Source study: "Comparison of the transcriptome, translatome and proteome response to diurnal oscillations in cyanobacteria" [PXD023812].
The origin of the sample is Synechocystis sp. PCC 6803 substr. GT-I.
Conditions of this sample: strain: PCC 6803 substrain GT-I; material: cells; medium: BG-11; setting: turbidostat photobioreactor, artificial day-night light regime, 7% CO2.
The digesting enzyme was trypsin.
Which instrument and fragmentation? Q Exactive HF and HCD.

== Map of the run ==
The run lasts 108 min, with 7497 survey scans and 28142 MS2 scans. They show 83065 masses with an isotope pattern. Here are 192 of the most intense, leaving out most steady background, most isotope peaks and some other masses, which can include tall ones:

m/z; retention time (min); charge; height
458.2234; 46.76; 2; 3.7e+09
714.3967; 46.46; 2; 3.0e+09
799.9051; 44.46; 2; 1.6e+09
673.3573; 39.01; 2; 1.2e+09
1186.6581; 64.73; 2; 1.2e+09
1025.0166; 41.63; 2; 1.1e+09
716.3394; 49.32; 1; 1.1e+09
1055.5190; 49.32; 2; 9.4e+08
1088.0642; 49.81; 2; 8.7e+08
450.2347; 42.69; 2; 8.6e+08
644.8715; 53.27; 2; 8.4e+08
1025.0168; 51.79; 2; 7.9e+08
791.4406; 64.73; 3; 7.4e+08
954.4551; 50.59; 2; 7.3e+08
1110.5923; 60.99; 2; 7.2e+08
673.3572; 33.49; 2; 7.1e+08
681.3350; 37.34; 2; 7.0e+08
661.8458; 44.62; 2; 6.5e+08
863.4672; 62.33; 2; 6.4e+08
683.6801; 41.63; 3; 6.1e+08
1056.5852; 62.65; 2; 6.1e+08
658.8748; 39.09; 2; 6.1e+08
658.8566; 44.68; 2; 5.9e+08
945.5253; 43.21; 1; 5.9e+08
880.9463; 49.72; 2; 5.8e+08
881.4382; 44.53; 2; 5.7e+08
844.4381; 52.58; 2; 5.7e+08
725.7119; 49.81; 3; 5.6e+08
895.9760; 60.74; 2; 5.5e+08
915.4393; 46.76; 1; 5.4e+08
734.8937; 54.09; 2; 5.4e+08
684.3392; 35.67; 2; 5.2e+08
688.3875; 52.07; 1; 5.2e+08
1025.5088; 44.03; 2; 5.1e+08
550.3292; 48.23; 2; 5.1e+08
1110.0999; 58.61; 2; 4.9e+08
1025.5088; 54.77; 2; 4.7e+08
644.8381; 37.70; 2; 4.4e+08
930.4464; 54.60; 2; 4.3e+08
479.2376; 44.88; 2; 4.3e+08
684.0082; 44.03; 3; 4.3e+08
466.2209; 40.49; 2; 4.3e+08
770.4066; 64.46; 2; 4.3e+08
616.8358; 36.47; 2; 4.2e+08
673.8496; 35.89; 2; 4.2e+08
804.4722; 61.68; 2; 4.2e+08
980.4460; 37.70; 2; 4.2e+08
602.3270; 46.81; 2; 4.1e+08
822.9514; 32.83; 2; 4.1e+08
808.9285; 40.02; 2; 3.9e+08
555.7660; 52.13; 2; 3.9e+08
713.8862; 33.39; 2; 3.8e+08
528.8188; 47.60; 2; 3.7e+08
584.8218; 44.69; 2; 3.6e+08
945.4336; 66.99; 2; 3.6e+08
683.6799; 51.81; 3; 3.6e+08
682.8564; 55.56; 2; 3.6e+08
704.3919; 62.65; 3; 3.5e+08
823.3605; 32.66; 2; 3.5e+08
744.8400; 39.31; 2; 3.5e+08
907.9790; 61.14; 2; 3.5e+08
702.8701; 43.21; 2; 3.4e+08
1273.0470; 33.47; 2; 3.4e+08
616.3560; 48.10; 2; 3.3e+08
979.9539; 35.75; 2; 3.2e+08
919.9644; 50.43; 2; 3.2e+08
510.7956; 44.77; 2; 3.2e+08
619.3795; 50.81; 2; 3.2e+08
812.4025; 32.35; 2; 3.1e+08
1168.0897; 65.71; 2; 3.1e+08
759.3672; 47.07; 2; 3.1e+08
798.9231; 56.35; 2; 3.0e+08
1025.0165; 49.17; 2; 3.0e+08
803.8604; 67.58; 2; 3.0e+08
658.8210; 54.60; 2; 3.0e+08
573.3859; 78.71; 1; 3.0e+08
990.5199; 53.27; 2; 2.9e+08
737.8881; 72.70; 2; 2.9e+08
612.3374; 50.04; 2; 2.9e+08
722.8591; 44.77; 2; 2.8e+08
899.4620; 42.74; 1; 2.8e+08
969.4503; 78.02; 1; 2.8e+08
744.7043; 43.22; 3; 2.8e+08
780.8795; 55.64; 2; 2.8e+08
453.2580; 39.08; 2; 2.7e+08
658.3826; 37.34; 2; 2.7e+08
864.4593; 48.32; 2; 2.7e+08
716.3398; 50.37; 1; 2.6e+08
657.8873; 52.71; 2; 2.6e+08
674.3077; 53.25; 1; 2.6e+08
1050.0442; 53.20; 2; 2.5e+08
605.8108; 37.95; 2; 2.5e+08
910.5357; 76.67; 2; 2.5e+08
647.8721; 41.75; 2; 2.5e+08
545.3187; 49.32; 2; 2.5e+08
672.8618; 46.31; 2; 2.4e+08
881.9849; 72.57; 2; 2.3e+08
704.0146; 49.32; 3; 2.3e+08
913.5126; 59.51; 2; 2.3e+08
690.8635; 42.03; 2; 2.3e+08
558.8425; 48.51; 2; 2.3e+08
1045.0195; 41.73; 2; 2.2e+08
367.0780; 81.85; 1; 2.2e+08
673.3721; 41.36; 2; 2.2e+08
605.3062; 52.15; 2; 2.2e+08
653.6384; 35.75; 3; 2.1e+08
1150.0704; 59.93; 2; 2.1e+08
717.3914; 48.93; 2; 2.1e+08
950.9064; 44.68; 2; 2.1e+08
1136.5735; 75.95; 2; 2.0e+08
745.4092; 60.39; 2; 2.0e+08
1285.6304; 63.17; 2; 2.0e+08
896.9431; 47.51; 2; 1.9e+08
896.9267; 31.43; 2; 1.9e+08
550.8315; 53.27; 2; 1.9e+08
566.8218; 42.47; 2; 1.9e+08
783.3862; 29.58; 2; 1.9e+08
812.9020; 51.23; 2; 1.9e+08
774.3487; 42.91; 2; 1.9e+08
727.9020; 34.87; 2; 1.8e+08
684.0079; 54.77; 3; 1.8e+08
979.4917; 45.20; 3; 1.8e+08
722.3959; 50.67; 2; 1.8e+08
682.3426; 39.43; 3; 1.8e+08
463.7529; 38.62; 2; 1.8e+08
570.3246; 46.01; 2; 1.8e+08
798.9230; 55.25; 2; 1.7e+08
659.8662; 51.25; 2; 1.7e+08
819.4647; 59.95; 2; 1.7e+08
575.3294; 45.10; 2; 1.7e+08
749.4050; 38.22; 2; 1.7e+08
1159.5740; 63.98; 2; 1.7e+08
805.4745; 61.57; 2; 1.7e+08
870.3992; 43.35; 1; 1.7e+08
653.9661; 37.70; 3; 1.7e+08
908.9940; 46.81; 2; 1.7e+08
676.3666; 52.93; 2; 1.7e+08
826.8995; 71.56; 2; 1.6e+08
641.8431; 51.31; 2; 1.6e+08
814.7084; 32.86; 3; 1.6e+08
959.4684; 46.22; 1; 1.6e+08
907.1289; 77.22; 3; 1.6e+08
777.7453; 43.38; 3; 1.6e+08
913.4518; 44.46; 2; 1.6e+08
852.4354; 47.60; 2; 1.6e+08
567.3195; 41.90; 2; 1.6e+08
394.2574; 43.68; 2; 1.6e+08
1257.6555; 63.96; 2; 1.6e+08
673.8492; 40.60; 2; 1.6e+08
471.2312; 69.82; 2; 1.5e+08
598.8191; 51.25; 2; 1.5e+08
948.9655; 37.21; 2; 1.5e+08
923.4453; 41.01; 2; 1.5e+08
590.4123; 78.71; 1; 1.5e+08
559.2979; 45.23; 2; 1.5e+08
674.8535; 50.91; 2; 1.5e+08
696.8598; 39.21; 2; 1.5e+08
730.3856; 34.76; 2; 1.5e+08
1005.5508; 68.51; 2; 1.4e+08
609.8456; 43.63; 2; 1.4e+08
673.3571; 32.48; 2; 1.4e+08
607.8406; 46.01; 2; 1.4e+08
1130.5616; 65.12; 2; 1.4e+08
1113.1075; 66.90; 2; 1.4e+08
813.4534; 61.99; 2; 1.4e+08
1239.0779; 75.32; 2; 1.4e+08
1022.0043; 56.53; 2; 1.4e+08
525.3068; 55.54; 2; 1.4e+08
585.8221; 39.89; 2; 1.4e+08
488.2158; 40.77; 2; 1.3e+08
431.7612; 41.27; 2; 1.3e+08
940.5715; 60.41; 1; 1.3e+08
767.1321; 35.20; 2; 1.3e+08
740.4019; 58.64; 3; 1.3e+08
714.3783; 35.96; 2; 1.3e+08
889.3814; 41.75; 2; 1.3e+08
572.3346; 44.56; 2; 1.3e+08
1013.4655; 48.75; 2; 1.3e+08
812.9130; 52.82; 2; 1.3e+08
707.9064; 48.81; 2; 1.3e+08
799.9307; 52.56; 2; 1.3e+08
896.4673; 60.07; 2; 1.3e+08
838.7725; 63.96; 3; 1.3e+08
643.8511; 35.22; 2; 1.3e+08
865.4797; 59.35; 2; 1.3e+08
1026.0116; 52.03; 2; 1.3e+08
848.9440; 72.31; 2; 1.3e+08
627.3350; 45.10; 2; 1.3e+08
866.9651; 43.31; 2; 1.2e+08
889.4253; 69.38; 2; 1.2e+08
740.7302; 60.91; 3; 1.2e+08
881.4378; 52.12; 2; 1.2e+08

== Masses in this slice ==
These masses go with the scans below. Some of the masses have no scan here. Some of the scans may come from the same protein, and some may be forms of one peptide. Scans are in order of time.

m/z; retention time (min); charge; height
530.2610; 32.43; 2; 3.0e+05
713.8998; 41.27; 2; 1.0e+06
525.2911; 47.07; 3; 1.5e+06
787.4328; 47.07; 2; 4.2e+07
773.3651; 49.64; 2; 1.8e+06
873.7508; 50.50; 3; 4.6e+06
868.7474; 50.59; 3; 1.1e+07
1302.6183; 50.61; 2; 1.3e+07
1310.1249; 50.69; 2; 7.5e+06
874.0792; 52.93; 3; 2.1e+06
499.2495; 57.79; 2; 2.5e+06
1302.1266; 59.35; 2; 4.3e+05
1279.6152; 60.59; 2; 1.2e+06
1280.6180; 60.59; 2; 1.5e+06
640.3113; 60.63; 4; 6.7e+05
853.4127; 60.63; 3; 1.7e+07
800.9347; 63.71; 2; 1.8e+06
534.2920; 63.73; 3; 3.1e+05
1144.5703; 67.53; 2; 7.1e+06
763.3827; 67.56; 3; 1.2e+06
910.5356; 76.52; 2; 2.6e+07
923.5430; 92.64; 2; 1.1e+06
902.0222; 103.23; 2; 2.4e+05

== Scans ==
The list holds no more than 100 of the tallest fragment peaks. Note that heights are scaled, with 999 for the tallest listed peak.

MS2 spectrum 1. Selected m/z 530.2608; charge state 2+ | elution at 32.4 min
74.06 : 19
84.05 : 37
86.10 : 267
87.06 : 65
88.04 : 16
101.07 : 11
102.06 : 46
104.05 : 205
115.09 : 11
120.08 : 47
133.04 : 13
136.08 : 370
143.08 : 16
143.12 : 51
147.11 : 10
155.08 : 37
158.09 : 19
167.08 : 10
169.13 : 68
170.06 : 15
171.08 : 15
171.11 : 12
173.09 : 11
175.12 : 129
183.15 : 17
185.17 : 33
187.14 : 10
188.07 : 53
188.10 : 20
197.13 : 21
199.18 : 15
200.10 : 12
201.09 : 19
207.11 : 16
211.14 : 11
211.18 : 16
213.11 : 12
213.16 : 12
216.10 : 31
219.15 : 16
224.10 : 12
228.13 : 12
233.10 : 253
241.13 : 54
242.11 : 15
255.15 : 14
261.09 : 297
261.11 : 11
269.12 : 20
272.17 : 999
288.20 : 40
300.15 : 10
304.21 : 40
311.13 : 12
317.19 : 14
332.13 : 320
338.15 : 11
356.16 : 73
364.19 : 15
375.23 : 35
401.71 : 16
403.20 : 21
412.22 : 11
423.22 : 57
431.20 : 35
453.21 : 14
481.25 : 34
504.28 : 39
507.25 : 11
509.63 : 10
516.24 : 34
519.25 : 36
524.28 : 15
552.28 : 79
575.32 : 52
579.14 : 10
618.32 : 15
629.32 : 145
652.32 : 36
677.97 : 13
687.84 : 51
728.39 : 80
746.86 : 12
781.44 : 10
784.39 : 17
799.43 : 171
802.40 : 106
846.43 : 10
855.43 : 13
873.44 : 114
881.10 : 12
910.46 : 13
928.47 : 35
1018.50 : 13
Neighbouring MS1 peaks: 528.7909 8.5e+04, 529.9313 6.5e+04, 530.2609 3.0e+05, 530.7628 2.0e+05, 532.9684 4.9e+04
Possible identities:
1. MEAVLEDPR - 0.99
Annotation:
175.12  y1
272.17  y2
516.24  y4
629.32  y5
728.39  y6
799.43  y7
928.47  y8
261.09  b2
332.13  b3
431.20  b4
158.09  y1-NH3
255.15  y2-NH3
910.46  y8-H2O
233.10  a2
403.20  a4
143.12  int(AV-CO)
171.11  int(AV)
173.09  int(EA-CO)
185.17  int(VL-CO)
201.09  int(EA)
213.16  int(VL)
300.15  int(EAV)
84.05  imm(E-H2O)
86.10  imm(L/I)
88.04  imm(D)
102.06  imm(E)
104.05  imm(M)

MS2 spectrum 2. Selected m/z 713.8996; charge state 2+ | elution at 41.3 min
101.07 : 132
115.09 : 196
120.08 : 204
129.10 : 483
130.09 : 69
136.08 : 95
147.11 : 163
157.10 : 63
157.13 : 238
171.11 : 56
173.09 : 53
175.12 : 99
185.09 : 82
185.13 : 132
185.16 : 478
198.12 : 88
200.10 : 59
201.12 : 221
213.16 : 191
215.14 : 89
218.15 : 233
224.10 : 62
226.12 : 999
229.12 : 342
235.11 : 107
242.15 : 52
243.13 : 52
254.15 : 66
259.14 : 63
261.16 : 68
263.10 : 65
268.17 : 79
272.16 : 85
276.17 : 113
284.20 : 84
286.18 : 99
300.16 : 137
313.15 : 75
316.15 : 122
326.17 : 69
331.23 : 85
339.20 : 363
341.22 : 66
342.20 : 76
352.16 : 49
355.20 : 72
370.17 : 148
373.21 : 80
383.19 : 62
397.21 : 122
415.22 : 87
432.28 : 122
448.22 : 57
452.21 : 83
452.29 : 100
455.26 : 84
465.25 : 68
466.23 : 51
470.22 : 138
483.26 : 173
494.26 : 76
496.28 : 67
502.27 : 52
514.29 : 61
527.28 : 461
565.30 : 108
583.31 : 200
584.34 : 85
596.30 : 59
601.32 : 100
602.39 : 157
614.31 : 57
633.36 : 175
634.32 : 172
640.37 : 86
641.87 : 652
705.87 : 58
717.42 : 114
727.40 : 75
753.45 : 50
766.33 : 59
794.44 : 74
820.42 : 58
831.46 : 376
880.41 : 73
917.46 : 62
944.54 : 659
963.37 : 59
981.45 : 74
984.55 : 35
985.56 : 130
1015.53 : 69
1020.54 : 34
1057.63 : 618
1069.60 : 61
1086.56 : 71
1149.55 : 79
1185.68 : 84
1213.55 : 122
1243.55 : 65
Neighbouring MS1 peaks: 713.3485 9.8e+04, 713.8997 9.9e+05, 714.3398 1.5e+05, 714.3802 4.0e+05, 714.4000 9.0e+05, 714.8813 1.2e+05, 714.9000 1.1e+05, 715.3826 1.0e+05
Possible identities:
1. GSPQIINDGITIAK - 0.99
Annotation:
147.11  y1
218.15  y2
331.23  y3
432.28  y4
602.39  y6
717.42  y7
831.46  y8
944.54  y9
1057.63  y10
1185.68  y11
641.87  y12^2+
370.17  b4
483.26  b5
129.10  y1-H2O
130.09  y1-NH3
201.12  y2-NH3
584.34  y11-H2O^2+
633.36  y12-NH3^2+
224.10  b3-H2O
352.16  b4-H2O
465.25  b5-H2O
466.23  b5-NH3
455.26  a5
254.15  int(GIT-H2O)
268.17  int(TIA-H2O)
272.16  int(GIT)
286.18  int(TIA)
313.15  int(SPQ)
339.20  int(PQI)
341.22  int(IIN)
452.29  int(PQII)
101.07  imm(Q)

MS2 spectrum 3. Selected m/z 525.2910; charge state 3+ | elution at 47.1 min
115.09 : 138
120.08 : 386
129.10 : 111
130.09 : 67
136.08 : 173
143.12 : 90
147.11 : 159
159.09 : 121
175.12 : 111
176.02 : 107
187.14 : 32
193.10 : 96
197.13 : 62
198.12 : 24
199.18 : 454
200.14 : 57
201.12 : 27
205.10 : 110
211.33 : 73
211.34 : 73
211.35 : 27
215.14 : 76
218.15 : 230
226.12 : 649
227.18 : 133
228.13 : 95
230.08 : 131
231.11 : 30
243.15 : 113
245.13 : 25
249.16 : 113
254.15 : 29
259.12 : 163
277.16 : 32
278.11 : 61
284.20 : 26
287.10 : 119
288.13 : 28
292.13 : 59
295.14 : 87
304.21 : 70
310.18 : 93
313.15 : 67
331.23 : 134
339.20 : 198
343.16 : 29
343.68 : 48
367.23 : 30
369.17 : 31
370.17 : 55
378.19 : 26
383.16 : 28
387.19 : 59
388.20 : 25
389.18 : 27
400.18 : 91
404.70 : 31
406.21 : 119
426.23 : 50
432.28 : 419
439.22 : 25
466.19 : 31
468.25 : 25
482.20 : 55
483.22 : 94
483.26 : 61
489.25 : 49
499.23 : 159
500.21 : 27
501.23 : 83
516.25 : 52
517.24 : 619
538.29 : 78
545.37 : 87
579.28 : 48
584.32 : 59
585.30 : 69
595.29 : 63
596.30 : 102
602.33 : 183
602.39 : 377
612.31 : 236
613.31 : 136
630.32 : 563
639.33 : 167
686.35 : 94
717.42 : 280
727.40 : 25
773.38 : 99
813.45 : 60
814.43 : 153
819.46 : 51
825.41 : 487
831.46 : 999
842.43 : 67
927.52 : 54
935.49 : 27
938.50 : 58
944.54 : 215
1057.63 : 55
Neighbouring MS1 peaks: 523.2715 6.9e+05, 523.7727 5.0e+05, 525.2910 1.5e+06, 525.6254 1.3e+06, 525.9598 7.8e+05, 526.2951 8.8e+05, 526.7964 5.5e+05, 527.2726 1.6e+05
Against scan 2, the neutral mass is about 147.07 Da heavier. Shared peaks include that scan's y2, y3, y4, y6, y7, y8, y9 and y10. Moved by the same mass: that scan's b4 to 517.24 (b5 here), b5 to 630.32 (b6 here).
Possible identities:
1. FGSPQIINDGITIAK - 0.99
Annotation:
147.11  y1
218.15  y2
331.23  y3
432.28  y4
545.37  y5
602.39  y6
717.42  y7
831.46  y8
944.54  y9
1057.63  y10
205.10  b2
292.13  b3
389.18  b4
517.24  b5
630.32  b6
129.10  y1-H2O
130.09  y1-NH3
200.14  y2-H2O
201.12  y2-NH3
813.45  y8-H2O
814.43  y8-NH3
927.52  y9-NH3
499.23  b5-H2O
500.21  b5-NH3
612.31  b6-H2O
489.25  a5
602.33  a6
187.14  int(IT-CO)
197.13  int(IT-H2O)
198.12  int(PQ-CO)
199.18  int(II-CO)
215.14  int(IT)
226.12  int(PQ)
227.18  int(II)
228.13  int(IN)
230.08  int(ND)
287.10  int(NDG)
295.14  int(SPQ-H2O)
313.15  int(SPQ)
339.20  int(PQI)
343.16  int(IND)
370.17  int(GSPQ)
387.19  int(DGIT)
400.18  int(INDG)
426.23  int(SPQI)
120.08  imm(F)

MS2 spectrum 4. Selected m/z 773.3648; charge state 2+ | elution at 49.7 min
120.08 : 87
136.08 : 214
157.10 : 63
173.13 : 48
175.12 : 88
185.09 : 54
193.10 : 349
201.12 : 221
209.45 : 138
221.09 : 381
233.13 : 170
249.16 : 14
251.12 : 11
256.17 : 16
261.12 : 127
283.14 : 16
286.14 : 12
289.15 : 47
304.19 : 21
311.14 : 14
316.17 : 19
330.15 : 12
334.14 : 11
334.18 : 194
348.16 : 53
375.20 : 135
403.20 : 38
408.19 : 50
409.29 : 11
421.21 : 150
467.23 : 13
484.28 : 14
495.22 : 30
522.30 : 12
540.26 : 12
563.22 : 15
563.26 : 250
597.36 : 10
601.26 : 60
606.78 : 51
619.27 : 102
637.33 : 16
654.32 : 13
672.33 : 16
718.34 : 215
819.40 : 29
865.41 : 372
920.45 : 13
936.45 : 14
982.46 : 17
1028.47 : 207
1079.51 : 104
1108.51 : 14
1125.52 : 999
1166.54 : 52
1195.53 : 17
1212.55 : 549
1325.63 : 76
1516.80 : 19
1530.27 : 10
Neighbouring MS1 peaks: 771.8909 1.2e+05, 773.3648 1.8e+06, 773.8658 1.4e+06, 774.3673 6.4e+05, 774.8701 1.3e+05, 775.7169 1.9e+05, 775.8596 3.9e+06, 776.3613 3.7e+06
Possible identities:
1. GYISPYFVT[+27.9949]DAER - 0.90
Annotation:
175.12  y1
375.20  y3
619.27  y5
718.34  y6
865.41  y7
1028.47  y8
1125.52  y9
563.26  y9^2+
1212.55  y10
606.78  y10^2+
1325.63  y11
221.09  b2
334.18  b3
421.21  b4
601.26  y5-H2O
1108.51  y9-NH3
1195.53  y10-NH3
654.32  y11-H2O^2+
316.17  b3-H2O
403.20  b4-H2O
193.10  a2
157.10  int(SP-CO)
173.13  int(IS-CO)
185.09  int(SP)
201.12  int(IS)
233.13  int(PY-CO)
261.12  int(PY)
283.14  int(YF-CO)
311.14  int(YF)
330.15  int(SPY-H2O)
348.16  int(SPY)
408.19  int(PYF)
495.22  int(SPYF)
120.08  imm(F)
136.08  imm(Y)

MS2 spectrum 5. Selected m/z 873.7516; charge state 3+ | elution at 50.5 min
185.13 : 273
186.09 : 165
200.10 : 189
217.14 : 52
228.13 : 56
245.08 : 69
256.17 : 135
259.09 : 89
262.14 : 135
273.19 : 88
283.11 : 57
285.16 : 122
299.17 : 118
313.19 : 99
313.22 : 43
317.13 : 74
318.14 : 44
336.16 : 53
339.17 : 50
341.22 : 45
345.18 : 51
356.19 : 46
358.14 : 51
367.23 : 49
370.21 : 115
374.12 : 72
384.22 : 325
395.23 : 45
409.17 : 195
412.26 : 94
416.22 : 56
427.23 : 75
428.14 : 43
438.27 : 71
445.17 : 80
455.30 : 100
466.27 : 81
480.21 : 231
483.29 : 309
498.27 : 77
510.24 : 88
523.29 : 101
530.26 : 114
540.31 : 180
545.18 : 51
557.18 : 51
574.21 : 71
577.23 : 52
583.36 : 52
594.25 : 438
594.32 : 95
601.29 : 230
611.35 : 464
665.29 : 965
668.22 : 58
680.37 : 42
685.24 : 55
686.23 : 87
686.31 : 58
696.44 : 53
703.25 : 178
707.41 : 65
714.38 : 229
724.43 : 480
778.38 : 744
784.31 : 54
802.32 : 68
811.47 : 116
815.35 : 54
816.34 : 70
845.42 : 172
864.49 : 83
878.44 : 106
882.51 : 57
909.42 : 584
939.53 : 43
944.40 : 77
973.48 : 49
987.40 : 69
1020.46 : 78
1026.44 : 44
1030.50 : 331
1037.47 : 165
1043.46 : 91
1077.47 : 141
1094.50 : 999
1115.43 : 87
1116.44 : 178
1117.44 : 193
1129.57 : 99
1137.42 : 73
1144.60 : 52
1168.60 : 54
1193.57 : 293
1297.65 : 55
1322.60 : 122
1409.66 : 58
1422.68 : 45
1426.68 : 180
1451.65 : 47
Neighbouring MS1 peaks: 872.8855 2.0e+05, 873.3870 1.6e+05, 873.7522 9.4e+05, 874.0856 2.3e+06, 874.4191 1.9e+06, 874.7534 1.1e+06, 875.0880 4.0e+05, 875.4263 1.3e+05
Possible identities:
1. AIAQVGAISAGNDEEVGQMIANAM[+15.9949]DK - 0.99
Annotation:
262.14  y2
409.17  y3
480.21  y4
594.25  y5
665.29  y6
778.38  y7
909.42  y8
1037.47  y9
1094.50  y10
1193.57  y11
1322.60  y12
1451.65  y13
185.13  b2
256.17  b3
384.22  b4
483.29  b5
540.31  b6
611.35  b7
724.43  b8
811.47  b9
882.51  b10
939.53  b11
1168.60  b13
1297.65  b14
1426.68  b15
345.18  y3-CH4SO
530.26  y5-CH4SO
577.23  y5-NH3
601.29  y6-CH4SO
714.38  y7-CH4SO
845.42  y8-CH4SO
973.48  y9-CH4SO
1020.46  y9-NH3
510.24  y9-H2O^2+
1030.50  y10-CH4SO
1077.47  y10-NH3
1129.57  y11-CH4SO
466.27  b5-NH3
523.29  b6-NH3
594.32  b7-NH3
707.41  b8-NH3
864.49  b10-H2O
1409.66  b15-NH3
455.30  a5
583.36  a7
696.44  a8
186.09  int(GQ)
200.10  int(AQ)
228.13  int(QV)
245.08  int(DE)
259.09  int(EE)
285.16  int(QVG)
299.17  int(AQV)
313.19  int(IAQ)
317.13  int(GQM)
341.22  int(VGAI)
356.19  int(AQVG)
358.14  int(AGND)
370.21  int(IANA)
374.12  int(DEE)
412.26  int(IAQV)

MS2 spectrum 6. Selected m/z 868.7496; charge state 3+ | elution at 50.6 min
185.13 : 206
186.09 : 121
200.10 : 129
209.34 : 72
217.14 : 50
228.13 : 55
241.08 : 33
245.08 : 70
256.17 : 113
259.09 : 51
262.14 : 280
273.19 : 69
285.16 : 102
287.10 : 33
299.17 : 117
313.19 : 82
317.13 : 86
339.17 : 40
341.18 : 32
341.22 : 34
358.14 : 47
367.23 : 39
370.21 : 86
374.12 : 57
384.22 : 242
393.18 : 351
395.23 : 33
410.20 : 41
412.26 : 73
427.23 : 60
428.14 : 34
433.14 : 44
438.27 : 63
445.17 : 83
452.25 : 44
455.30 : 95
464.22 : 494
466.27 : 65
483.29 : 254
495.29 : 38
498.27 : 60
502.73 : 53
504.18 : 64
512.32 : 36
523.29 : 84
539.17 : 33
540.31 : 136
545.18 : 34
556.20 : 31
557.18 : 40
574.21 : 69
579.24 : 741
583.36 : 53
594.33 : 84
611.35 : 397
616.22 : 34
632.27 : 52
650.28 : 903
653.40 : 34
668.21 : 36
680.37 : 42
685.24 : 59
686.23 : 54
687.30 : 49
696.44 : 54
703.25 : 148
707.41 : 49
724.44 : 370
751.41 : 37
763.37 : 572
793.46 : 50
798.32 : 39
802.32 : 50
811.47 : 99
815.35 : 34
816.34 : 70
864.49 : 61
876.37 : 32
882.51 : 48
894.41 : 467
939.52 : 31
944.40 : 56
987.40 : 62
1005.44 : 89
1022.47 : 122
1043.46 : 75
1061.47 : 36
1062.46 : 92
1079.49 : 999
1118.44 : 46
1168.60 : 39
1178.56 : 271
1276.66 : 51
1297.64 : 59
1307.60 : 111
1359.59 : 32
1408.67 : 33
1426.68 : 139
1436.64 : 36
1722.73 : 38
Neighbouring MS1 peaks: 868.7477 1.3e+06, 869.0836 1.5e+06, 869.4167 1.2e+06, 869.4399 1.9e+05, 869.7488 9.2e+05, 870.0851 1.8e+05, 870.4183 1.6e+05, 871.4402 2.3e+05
Against scan 5, the neutral mass is about 15.01 Da lighter. Recurring here: scan 5's b7, b8, b9, b11, b13, b14, b15 and y2. Shifted by that mass: that scan's y5 to 579.24, y6 to 650.28, y7 to 763.37, y8 to 894.41, y9 to 1022.47.
Possible identities:
1. AIAQVGAISAGNDEEVGQMIAN[+0.9840]AMDK - 0.99
Annotation:
262.14  y2
393.18  y3
464.22  y4
579.24  y5
650.28  y6
763.37  y7
894.41  y8
1022.47  y9
1079.49  y10
1178.56  y11
1307.60  y12
1436.64  y13
1722.73  y16
1061.47  y21^2+
185.13  b2
256.17  b3
384.22  b4
483.29  b5
540.31  b6
611.35  b7
724.44  b8
811.47  b9
939.52  b11
1168.60  b13
1297.64  b14
1426.68  b15
632.27  y6-H2O
317.13  y6-NH3^2+
1005.44  y9-NH3
502.73  y9-H2O^2+
1062.46  y10-NH3
466.27  b5-NH3
523.29  b6-NH3
594.33  b7-NH3
707.41  b8-NH3
793.46  b9-H2O
864.49  b10-H2O
1408.67  b15-H2O
455.30  a5
512.32  a6
583.36  a7
696.44  a8
186.09  int(GQ)
200.10  int(AQ)
228.13  int(QV)
241.08  int(EE-H2O)
245.08  int(DE)
259.09  int(EE)
285.16  int(QVG)
287.10  int(GND)
299.17  int(AQV)
313.19  int(IAQ)
341.22  int(VGAI)
358.14  int(AGND)
374.12  int(DEE)
412.26  int(IAQV)
433.14  int(N[+0.9840]AMD)

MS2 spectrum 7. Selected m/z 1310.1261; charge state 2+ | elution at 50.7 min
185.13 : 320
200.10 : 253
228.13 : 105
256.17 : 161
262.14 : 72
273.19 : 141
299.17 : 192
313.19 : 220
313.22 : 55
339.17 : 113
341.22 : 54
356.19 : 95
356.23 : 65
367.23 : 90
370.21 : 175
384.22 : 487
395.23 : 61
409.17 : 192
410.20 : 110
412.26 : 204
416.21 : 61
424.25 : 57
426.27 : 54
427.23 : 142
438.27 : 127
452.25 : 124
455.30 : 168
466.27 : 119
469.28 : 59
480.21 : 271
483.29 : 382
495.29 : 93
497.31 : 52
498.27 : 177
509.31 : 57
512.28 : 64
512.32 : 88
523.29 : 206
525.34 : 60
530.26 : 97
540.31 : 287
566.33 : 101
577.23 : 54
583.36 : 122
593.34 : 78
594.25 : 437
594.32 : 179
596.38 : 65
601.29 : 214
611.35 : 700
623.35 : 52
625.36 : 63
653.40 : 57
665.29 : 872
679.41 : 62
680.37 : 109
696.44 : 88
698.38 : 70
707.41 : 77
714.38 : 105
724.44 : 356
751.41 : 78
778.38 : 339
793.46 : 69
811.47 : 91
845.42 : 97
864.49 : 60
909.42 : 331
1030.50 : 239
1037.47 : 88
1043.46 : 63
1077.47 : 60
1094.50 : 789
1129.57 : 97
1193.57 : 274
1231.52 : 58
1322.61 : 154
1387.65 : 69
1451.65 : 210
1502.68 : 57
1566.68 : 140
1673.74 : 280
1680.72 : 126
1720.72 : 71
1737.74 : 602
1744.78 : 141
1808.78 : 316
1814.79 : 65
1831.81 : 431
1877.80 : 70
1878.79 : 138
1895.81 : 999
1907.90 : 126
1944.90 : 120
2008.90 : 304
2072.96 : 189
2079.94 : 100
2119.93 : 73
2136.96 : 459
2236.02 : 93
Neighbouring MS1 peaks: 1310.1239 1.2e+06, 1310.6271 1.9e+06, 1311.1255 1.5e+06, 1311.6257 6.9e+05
Same neutral mass as scan 5, in a different charge state and at about the same time. Recurring here: scan 5's y6, y7, y8, y9, y10, y11, y12 and y13.
Possible identities:
1. AIAQVGAISAGNDEEVGQMIANAM[+15.9949]DK - 0.99
Annotation:
262.14  y2
409.17  y3
480.21  y4
594.25  y5
665.29  y6
778.38  y7
909.42  y8
1037.47  y9
1094.50  y10
1193.57  y11
1322.61  y12
1451.65  y13
1566.68  y14
1680.72  y15
1737.74  y16
1808.78  y17
1895.81  y18
2008.90  y19
2079.94  y20
2136.96  y21
2236.02  y22
185.13  b2
256.17  b3
384.22  b4
483.29  b5
540.31  b6
611.35  b7
724.44  b8
811.47  b9
416.21  y4-CH4SO
530.26  y5-CH4SO
577.23  y5-NH3
601.29  y6-CH4SO
714.38  y7-CH4SO
845.42  y8-CH4SO
1030.50  y10-CH4SO
1077.47  y10-NH3
1129.57  y11-CH4SO
1387.65  y13-CH4SO
1502.68  y14-CH4SO
1673.74  y16-CH4SO
1720.72  y16-NH3
1744.78  y17-CH4SO
1831.81  y18-CH4SO
1877.80  y18-H2O
1878.79  y18-NH3
1944.90  y19-CH4SO
2072.96  y21-CH4SO
2119.93  y21-NH3
466.27  b5-NH3
523.29  b6-NH3
593.34  b7-H2O
594.32  b7-NH3
707.41  b8-NH3
793.46  b9-H2O
864.49  b10-H2O
356.23  a4
455.30  a5
512.32  a6
583.36  a7
696.44  a8
200.10  int(AQ)
228.13  int(QV)
299.17  int(AQV)
313.19  int(IAQ)
341.22  int(VGAI)
356.19  int(AQVG)
370.21  int(IANA)
412.26  int(IAQV)

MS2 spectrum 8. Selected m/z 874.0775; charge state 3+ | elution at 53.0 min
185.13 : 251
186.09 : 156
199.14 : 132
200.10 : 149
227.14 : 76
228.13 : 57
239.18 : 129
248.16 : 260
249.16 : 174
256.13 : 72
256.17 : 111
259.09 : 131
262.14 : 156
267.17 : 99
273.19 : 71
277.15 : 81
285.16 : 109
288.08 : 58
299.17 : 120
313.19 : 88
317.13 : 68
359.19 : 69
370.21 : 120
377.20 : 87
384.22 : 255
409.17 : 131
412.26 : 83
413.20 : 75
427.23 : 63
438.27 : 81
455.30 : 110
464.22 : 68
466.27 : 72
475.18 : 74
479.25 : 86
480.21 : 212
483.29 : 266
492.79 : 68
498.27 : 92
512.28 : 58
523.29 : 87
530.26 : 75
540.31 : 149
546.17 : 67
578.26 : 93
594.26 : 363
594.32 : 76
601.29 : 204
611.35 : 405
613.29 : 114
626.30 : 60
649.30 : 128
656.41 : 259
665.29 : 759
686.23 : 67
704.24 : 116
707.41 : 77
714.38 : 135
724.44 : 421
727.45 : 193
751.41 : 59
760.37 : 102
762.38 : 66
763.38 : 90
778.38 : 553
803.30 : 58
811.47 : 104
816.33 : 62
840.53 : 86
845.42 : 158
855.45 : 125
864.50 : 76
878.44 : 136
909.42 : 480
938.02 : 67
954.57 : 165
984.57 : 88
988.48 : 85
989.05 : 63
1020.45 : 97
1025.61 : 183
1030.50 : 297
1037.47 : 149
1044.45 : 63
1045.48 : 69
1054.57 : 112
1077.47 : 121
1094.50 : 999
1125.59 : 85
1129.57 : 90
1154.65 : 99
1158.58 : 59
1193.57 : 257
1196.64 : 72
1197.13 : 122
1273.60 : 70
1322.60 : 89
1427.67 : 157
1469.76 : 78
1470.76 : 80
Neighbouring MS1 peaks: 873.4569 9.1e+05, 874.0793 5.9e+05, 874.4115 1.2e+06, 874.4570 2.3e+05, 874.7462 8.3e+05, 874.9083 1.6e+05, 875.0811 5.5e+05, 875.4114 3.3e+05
Against scan 7, this peptide measures about 0.97 Da heavier. Recurring here: scan 7's y5, y6, y7, y8, y9, y10, y11 and y12.
Possible identities:
1. AIAQVGAISAGN[+0.9840]DEEVGQMIANAM[+15.9949]DK - 0.95
Annotation:
262.14  y2
409.17  y3
480.21  y4
594.26  y5
665.29  y6
778.38  y7
909.42  y8
1037.47  y9
1094.50  y10
1193.57  y11
1322.60  y12
185.13  b2
256.17  b3
384.22  b4
483.29  b5
540.31  b6
611.35  b7
724.44  b8
811.47  b9
1427.67  b15
530.26  y5-CH4SO
601.29  y6-CH4SO
714.38  y7-CH4SO
845.42  y8-CH4SO
1020.45  y9-NH3
1030.50  y10-CH4SO
1077.47  y10-NH3
1129.57  y11-CH4SO
466.27  b5-NH3
523.29  b6-NH3
594.32  b7-NH3
707.41  b8-NH3
864.50  b10-H2O
455.30  a5
186.09  int(GQ)
200.10  int(AQ)
228.13  int(QV)
259.09  int(EE)
285.16  int(QVG)
288.08  int(GN[+0.9840]D)
299.17  int(AQV)
313.19  int(IAQ)
317.13  int(GQM)
370.21  int(IANA)
412.26  int(IAQV)

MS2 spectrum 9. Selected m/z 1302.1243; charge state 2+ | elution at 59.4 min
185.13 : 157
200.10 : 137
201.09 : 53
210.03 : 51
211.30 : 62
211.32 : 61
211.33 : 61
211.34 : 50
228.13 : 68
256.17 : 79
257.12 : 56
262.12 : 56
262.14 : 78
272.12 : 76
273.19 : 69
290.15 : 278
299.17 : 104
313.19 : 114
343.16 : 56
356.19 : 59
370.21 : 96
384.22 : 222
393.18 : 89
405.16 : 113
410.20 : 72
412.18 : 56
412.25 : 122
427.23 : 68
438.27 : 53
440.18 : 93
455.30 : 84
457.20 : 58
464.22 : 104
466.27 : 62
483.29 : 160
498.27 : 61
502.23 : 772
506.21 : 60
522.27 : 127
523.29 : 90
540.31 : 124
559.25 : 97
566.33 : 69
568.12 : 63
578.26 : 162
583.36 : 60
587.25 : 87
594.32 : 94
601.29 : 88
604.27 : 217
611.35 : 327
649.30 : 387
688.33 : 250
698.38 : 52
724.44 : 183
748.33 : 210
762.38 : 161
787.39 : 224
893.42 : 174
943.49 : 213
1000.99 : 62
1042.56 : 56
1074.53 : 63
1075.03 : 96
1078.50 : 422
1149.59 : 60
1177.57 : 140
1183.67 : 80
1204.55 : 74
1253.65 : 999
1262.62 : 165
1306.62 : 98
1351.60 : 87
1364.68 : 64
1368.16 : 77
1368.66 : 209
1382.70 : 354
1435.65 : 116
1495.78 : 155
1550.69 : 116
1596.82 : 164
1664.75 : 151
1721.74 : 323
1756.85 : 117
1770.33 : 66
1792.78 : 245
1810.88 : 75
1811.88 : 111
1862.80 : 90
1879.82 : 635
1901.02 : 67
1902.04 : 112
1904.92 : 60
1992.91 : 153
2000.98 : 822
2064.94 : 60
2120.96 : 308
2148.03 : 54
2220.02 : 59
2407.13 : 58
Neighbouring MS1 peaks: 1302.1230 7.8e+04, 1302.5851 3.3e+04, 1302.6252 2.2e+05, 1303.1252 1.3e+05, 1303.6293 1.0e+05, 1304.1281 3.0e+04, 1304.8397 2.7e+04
Compared with scan 6, this peptide measures about 0.99 Da lighter. Recurring here: scan 6's b4, b5, b6, b7, b8, y2, y3 and y4. Moved by the same mass: that scan's y5 to 578.26, y6 to 649.30, y7 to 762.38, y8 to 893.42, y10 to 1078.50.
Possible identities:
1. AIAQVGAISAGNDEEVGQMIANAMDK - 0.99
Annotation:
262.14  y2
393.18  y3
464.22  y4
578.26  y5
649.30  y6
762.38  y7
893.42  y8
1078.50  y10
1177.57  y11
1306.62  y12
1435.65  y13
1550.69  y14
1721.74  y16
1792.78  y17
1879.82  y18
1992.91  y19
2120.96  y21
2220.02  y22
185.13  b2
256.17  b3
384.22  b4
483.29  b5
540.31  b6
611.35  b7
724.44  b8
1862.80  y18-NH3
466.27  b5-NH3
523.29  b6-NH3
594.32  b7-NH3
455.30  a5
583.36  a7
228.13  int(VGA)
257.12  int(ANA)
299.17  int(AQV)
313.19  int(IAQ)
356.19  int(AQVG)
370.21  int(IANA)
412.25  int(IAQV)

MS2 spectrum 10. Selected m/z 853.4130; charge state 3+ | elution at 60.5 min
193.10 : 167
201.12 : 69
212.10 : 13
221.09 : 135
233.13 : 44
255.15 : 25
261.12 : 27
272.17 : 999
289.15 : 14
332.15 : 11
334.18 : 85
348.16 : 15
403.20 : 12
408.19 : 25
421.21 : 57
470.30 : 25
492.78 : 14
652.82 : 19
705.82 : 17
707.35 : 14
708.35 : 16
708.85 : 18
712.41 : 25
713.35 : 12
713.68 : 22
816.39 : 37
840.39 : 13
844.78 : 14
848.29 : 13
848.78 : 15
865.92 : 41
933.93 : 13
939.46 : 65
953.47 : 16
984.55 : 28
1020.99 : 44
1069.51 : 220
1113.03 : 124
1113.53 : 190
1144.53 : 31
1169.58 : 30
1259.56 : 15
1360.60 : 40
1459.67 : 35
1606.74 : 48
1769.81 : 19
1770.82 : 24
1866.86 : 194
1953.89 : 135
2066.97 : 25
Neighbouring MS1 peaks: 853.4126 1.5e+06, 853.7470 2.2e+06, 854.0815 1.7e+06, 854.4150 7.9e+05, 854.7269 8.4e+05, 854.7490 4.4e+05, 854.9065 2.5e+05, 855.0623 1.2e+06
Relative to scan 4, the neutral mass is about 1012.50 Da heavier. Shared peaks include that scan's b2, b3 and b4. Moved by the same mass, divided by the ion's charge: scan 4's y9^2+ to 1069.51 (y18^2+ here), y10^2+ to 1113.03 (y19^2+ here).
Possible identities:
1. GYISPYFVTDAERMEAVLEDPR - 0.90
Annotation:
272.17  y2
708.35  y12^2+
816.39  y14^2+
865.92  y15^2+
939.46  y16^2+
1020.99  y17^2+
1069.51  y18^2+
1113.03  y19^2+
1169.58  y20^2+
221.09  b2
334.18  b3
421.21  b4
255.15  y2-NH3
403.20  b4-H2O
193.10  a2
201.12  int(IS)
233.13  int(PY-CO)
261.12  int(PY)
348.16  int(SPY)
408.19  int(PYF)
708.85  y12^2+ iso1
1113.53  y19^2+ iso1

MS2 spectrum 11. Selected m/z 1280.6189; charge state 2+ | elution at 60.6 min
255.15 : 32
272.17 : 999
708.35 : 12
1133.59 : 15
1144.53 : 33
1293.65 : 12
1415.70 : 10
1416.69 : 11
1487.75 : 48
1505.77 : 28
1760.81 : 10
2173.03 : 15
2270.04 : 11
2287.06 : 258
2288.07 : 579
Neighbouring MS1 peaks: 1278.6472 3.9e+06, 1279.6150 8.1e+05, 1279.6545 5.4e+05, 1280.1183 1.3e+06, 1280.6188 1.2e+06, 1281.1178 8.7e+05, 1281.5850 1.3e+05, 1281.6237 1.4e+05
Possible identities:
1. GYISPYFVTDAERMEAVLEDPR selected as M+2 - 0.60
Annotation:
272.17  y2
1415.70  y12
708.35  y12^2+
2287.06  b20
255.15  y2-NH3
2270.04  b20-NH3
1416.69  y12 iso1
2288.07  b20 iso1

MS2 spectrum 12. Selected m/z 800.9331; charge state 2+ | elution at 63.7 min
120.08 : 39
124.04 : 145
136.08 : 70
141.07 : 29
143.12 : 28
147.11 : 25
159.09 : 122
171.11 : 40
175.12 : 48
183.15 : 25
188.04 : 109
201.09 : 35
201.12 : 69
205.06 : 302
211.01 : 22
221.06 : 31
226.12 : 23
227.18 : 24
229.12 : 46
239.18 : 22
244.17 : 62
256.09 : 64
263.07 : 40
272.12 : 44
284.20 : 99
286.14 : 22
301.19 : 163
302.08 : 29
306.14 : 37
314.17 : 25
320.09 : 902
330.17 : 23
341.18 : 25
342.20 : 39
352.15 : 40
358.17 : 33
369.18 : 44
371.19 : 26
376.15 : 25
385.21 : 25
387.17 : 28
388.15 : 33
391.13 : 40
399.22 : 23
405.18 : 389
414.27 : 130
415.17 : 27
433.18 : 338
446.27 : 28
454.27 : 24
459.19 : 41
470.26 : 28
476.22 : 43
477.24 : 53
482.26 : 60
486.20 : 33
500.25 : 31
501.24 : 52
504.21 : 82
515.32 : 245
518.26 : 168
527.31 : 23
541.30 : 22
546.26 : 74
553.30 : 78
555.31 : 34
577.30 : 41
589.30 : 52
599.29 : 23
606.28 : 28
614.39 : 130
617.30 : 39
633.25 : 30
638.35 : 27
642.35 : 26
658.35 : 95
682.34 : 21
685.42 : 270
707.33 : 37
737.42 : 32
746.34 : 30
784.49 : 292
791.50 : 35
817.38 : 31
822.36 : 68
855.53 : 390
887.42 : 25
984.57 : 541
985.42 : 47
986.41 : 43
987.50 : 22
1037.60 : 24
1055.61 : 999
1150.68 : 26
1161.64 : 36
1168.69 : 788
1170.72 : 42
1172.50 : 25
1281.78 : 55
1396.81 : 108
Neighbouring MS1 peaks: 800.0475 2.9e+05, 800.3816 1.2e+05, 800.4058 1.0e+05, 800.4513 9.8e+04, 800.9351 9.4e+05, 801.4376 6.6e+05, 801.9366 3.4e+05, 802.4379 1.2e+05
Possible identities:
1. GM[+15.9949]DILAEAVAVTLGPK - 0.99
Annotation:
147.11  y1
244.17  y2
301.19  y3
414.27  y4
515.32  y5
614.39  y6
685.42  y7
784.49  y8
855.53  y9
984.57  y10
1055.61  y11
1168.69  y12
1281.78  y13
1396.81  y14
205.06  b2
320.09  b3
433.18  b4
546.26  b5
617.30  b6
746.34  b7
817.38  b8
1037.60  y11-H2O
1150.68  y12-H2O
141.07  b2-CH4SO
256.09  b3-CH4SO
302.08  b3-H2O
369.18  b4-CH4SO
415.17  b4-H2O
482.26  b5-CH4SO
553.30  b6-CH4SO
599.29  b6-H2O
682.34  b7-CH4SO
405.18  a4
518.26  a5
589.30  a6
143.12  int(AV-CO)
171.11  int(AV)
201.09  int(AE)
201.12  int(VT)
227.18  int(IL)
229.12  int(DI)
263.07  int(M[+15.9949]D)
272.12  int(AEA)
314.17  int(LAE)
342.20  int(DIL)
371.19  int(AEAV)
376.15  int(M[+15.9949]DI)
385.21  int(LAEA)

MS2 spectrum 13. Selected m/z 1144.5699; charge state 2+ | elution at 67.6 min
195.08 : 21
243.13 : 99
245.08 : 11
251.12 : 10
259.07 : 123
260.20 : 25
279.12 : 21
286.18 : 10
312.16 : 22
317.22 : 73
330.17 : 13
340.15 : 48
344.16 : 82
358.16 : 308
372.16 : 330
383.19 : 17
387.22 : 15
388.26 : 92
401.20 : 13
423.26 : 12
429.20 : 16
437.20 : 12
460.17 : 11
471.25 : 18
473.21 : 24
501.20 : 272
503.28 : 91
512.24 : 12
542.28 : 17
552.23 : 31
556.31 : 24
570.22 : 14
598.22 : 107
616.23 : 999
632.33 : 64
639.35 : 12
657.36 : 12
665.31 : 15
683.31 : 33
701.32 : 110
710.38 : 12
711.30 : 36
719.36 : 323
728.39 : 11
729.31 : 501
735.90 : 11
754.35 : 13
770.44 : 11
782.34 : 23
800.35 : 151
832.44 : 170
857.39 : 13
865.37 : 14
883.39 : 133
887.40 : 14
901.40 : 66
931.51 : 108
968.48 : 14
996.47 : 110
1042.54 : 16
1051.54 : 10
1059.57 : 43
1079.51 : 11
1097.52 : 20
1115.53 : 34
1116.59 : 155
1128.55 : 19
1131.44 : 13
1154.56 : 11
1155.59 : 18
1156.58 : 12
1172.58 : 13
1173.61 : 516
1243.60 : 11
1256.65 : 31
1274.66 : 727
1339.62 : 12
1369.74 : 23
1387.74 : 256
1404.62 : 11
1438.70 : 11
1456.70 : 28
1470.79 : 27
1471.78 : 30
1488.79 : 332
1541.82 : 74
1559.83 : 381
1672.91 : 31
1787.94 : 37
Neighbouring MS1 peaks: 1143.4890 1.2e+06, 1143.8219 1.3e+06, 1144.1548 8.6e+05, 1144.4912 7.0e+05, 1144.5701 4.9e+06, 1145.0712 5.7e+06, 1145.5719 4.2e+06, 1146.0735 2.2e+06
Possible identities:
1. [-17.0265]-QM[+15.9949]LEDIATLTGGQVISEDAGLK - 0.99
Annotation:
260.20  y2
317.22  y3
388.26  y4
503.28  y5
632.33  y6
719.36  y7
832.44  y8
931.51  y9
1059.57  y10
1116.59  y11
1173.61  y12
1274.66  y13
1387.74  y14
1488.79  y15
1559.83  y16
1672.91  y17
1787.94  y18
259.07  b2
372.16  b3
501.20  b4
616.23  b5
729.31  b6
800.35  b7
901.40  b8
1115.53  b10
1456.70  b14
1042.54  y10-NH3
1155.59  y12-H2O
1156.58  y12-NH3
1256.65  y13-H2O
1369.74  y14-H2O
1470.79  y15-H2O
735.90  y15-H2O^2+
1541.82  y16-H2O
195.08  b2-CH4SO
437.20  b4-CH4SO
552.23  b5-CH4SO
598.22  b5-H2O
665.31  b6-CH4SO
711.30  b6-H2O
782.34  b7-H2O
883.39  b8-H2O
996.47  b9-H2O
1051.54  b10-CH4SO
1097.52  b10-H2O
1339.62  b13-H2O
1438.70  b14-H2O
344.16  a3
473.21  a4
701.32  a6
243.13  int(LE)
245.08  int(ED)
286.18  int(IAT)
312.16  int(ISE-H2O)
330.17  int(ISE)
340.15  int(LED-H2O)
358.16  int(LED)
387.22  int(ATLT)
401.20  int(DIAT)
429.20  int(EDIA)
471.25  int(LEDI)
1471.78  y15-H2O iso1

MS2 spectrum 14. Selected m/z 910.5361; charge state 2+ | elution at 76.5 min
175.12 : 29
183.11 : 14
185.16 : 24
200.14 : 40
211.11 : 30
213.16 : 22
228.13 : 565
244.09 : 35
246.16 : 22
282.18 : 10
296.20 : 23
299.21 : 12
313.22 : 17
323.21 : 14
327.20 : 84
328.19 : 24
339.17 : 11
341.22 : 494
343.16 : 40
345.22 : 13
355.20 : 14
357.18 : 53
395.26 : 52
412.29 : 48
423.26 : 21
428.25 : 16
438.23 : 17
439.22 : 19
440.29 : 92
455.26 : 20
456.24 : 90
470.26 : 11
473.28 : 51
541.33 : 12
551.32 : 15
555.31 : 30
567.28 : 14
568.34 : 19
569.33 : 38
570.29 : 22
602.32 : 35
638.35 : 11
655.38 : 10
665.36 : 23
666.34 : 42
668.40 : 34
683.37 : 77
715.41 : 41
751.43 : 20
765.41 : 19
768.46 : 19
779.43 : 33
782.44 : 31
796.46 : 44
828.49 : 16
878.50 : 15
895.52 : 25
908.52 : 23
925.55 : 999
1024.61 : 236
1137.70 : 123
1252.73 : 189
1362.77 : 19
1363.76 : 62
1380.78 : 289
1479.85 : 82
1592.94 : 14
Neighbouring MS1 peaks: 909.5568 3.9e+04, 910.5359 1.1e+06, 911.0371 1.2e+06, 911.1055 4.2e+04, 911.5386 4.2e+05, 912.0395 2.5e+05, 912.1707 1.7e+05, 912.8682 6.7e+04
Possible identities:
1. INLVQDLVPILEQVAR - 0.99
Annotation:
175.12  y1
246.16  y2
345.22  y3
473.28  y4
602.32  y5
715.41  y6
828.49  y7
925.55  y8
1024.61  y9
1137.70  y10
1252.73  y11
1380.78  y12
1479.85  y13
1592.94  y14
228.13  b2
341.22  b3
440.29  b4
568.34  b5
683.37  b6
796.46  b7
895.52  b8
908.52  y8-NH3
1362.77  y12-H2O
1363.76  y12-NH3
211.11  b2-NH3
323.21  b3-H2O
423.26  b4-NH3
551.32  b5-NH3
665.36  b6-H2O
666.34  b6-NH3
779.43  b7-NH3
878.50  b8-NH3
200.14  a2
313.22  a3
412.29  a4
655.38  a6
768.46  a7
185.16  int(LV-CO)
213.16  int(LV)
244.09  int(QD)
327.20  int(NLV)
328.19  int(DLV)
343.16  int(VQD)
357.18  int(QDL)
455.26  int(NLVQ)
456.24  int(LVQD)
470.26  int(LEQV)

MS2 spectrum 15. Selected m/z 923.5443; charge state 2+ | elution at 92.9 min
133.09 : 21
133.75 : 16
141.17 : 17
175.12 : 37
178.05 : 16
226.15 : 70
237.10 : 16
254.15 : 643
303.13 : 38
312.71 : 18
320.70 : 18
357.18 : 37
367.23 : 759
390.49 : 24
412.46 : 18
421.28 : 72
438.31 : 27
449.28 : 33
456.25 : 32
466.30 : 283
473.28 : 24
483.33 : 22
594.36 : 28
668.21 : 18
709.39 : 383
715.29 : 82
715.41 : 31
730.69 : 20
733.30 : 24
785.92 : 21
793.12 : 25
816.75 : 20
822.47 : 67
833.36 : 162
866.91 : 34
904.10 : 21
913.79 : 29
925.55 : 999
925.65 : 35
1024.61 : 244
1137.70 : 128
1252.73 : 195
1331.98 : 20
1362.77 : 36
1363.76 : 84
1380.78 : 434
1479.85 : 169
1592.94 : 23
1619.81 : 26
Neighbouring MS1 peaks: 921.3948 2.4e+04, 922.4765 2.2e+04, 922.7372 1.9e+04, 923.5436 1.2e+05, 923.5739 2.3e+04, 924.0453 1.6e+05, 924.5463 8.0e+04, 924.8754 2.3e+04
Relative to scan 14, this peptide measures about 26.02 Da heavier. The peaks in common include scan 14's y6, y8, y9, y10, y11, y12, y13 and y14. Shifted by that mass: scan 14's b2 to 254.15, b3 to 367.23, b4 to 466.30, b5 to 594.36, b6 to 709.39.
Possible identities:
1. [+26.0157]-INLVQDLVPILEQVAR - 0.90
Annotation:
175.12  y1
473.28  y4
715.41  y6
925.55  y8
1024.61  y9
1137.70  y10
1252.73  y11
1380.78  y12
1479.85  y13
1592.94  y14
254.15  b2
367.23  b3
466.30  b4
594.36  b5
709.39  b6
822.47  b7
1362.77  y12-H2O
1363.76  y12-NH3
449.28  b4-NH3
226.15  a2
438.31  a4
357.18  int(QDL)
456.25  int(LVQD)

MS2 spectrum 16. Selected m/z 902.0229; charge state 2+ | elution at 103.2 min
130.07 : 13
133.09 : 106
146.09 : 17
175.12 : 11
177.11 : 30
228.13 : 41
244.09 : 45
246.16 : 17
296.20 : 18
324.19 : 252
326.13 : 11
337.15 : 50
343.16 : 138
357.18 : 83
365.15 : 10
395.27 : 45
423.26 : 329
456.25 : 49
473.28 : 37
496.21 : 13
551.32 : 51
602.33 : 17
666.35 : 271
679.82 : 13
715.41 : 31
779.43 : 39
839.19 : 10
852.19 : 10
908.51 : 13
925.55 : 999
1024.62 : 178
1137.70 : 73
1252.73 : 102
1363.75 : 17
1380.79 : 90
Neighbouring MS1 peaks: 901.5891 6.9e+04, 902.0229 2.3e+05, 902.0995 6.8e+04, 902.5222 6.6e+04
Possible identities:
1. IN[-17.0265]LVQDLVPILEQVAR - 0.35
Annotation:
175.12  y1
246.16  y2
473.28  y4
602.33  y5
715.41  y6
925.55  y8
1024.62  y9
1137.70  y10
1252.73  y11
1380.79  y12
324.19  b3
423.26  b4
551.32  b5
666.35  b6
779.43  b7
908.51  y8-NH3
1363.75  y12-NH3
296.20  a3
395.27  a4
228.13  int(VQ)
244.09  int(QD)
343.16  int(VQD)
357.18  int(QDL)
456.25  int(LVQD)

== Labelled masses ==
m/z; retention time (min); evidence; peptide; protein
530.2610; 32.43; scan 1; MEAVLEDPR; groEL1
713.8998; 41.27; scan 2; GSPQIINDGITIAK; groEL1
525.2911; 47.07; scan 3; FGSPQIINDGITIAK; groEL1
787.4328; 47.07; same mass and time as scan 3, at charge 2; FGSPQIINDGITIAK; groEL1
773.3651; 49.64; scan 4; GYISPYFVT[+27.9949]DAER; groEL1
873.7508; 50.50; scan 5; AIAQVGAISAGNDEEVGQMIANAM[+15.9949]DK; groEL1
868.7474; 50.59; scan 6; AIAQVGAISAGNDEEVGQMIAN[+0.9840]AMDK; groEL1
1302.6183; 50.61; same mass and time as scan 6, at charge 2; AIAQVGAISAGNDEEVGQMIAN[+0.9840]AMDK; groEL1
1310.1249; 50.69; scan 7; AIAQVGAISAGNDEEVGQMIANAM[+15.9949]DK; groEL1
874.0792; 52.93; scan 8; AIAQVGAISAGN[+0.9840]DEEVGQMIANAM[+15.9949]DK; groEL1
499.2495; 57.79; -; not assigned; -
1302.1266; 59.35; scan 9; AIAQVGAISAGNDEEVGQMIANAMDK; groEL1
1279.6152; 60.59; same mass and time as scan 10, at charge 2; GYISPYFVTDAERMEAVLEDPR; groEL1
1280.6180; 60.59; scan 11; GYISPYFVTDAERMEAVLEDPR selected as M+2 (uncertain); groEL1, if the peptide is right
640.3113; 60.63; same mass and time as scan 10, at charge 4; GYISPYFVTDAERMEAVLEDPR; groEL1
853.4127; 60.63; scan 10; GYISPYFVTDAERMEAVLEDPR; groEL1
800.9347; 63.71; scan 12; GM[+15.9949]DILAEAVAVTLGPK; groEL1
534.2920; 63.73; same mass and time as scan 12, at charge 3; GM[+15.9949]DILAEAVAVTLGPK; groEL1
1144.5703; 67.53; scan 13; [-17.0265]-QM[+15.9949]LEDIATLTGGQVISEDAGLK; groEL1
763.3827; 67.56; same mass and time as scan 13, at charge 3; [-17.0265]-QM[+15.9949]LEDIATLTGGQVISEDAGLK; groEL1
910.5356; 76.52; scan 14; INLVQDLVPILEQVAR; groEL1
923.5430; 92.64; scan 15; [+26.0157]-INLVQDLVPILEQVAR; groEL1
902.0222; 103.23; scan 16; IN[-17.0265]LVQDLVPILEQVAR (only a guess); groEL1, if the peptide is right

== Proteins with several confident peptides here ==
- Scans 1, 2, 3, 4, 5, 6, 7, 8, 9, 10, 12, 13, 14 and 15: 9 peptides of Chaperonin GroEL 1 (groEL1, Q05972). These scans cover residues 18-33, 43-57, 142-167, 197-218, 226-241 and 286-307 of its 541 residues. Scans 11 and 16 may belong here too.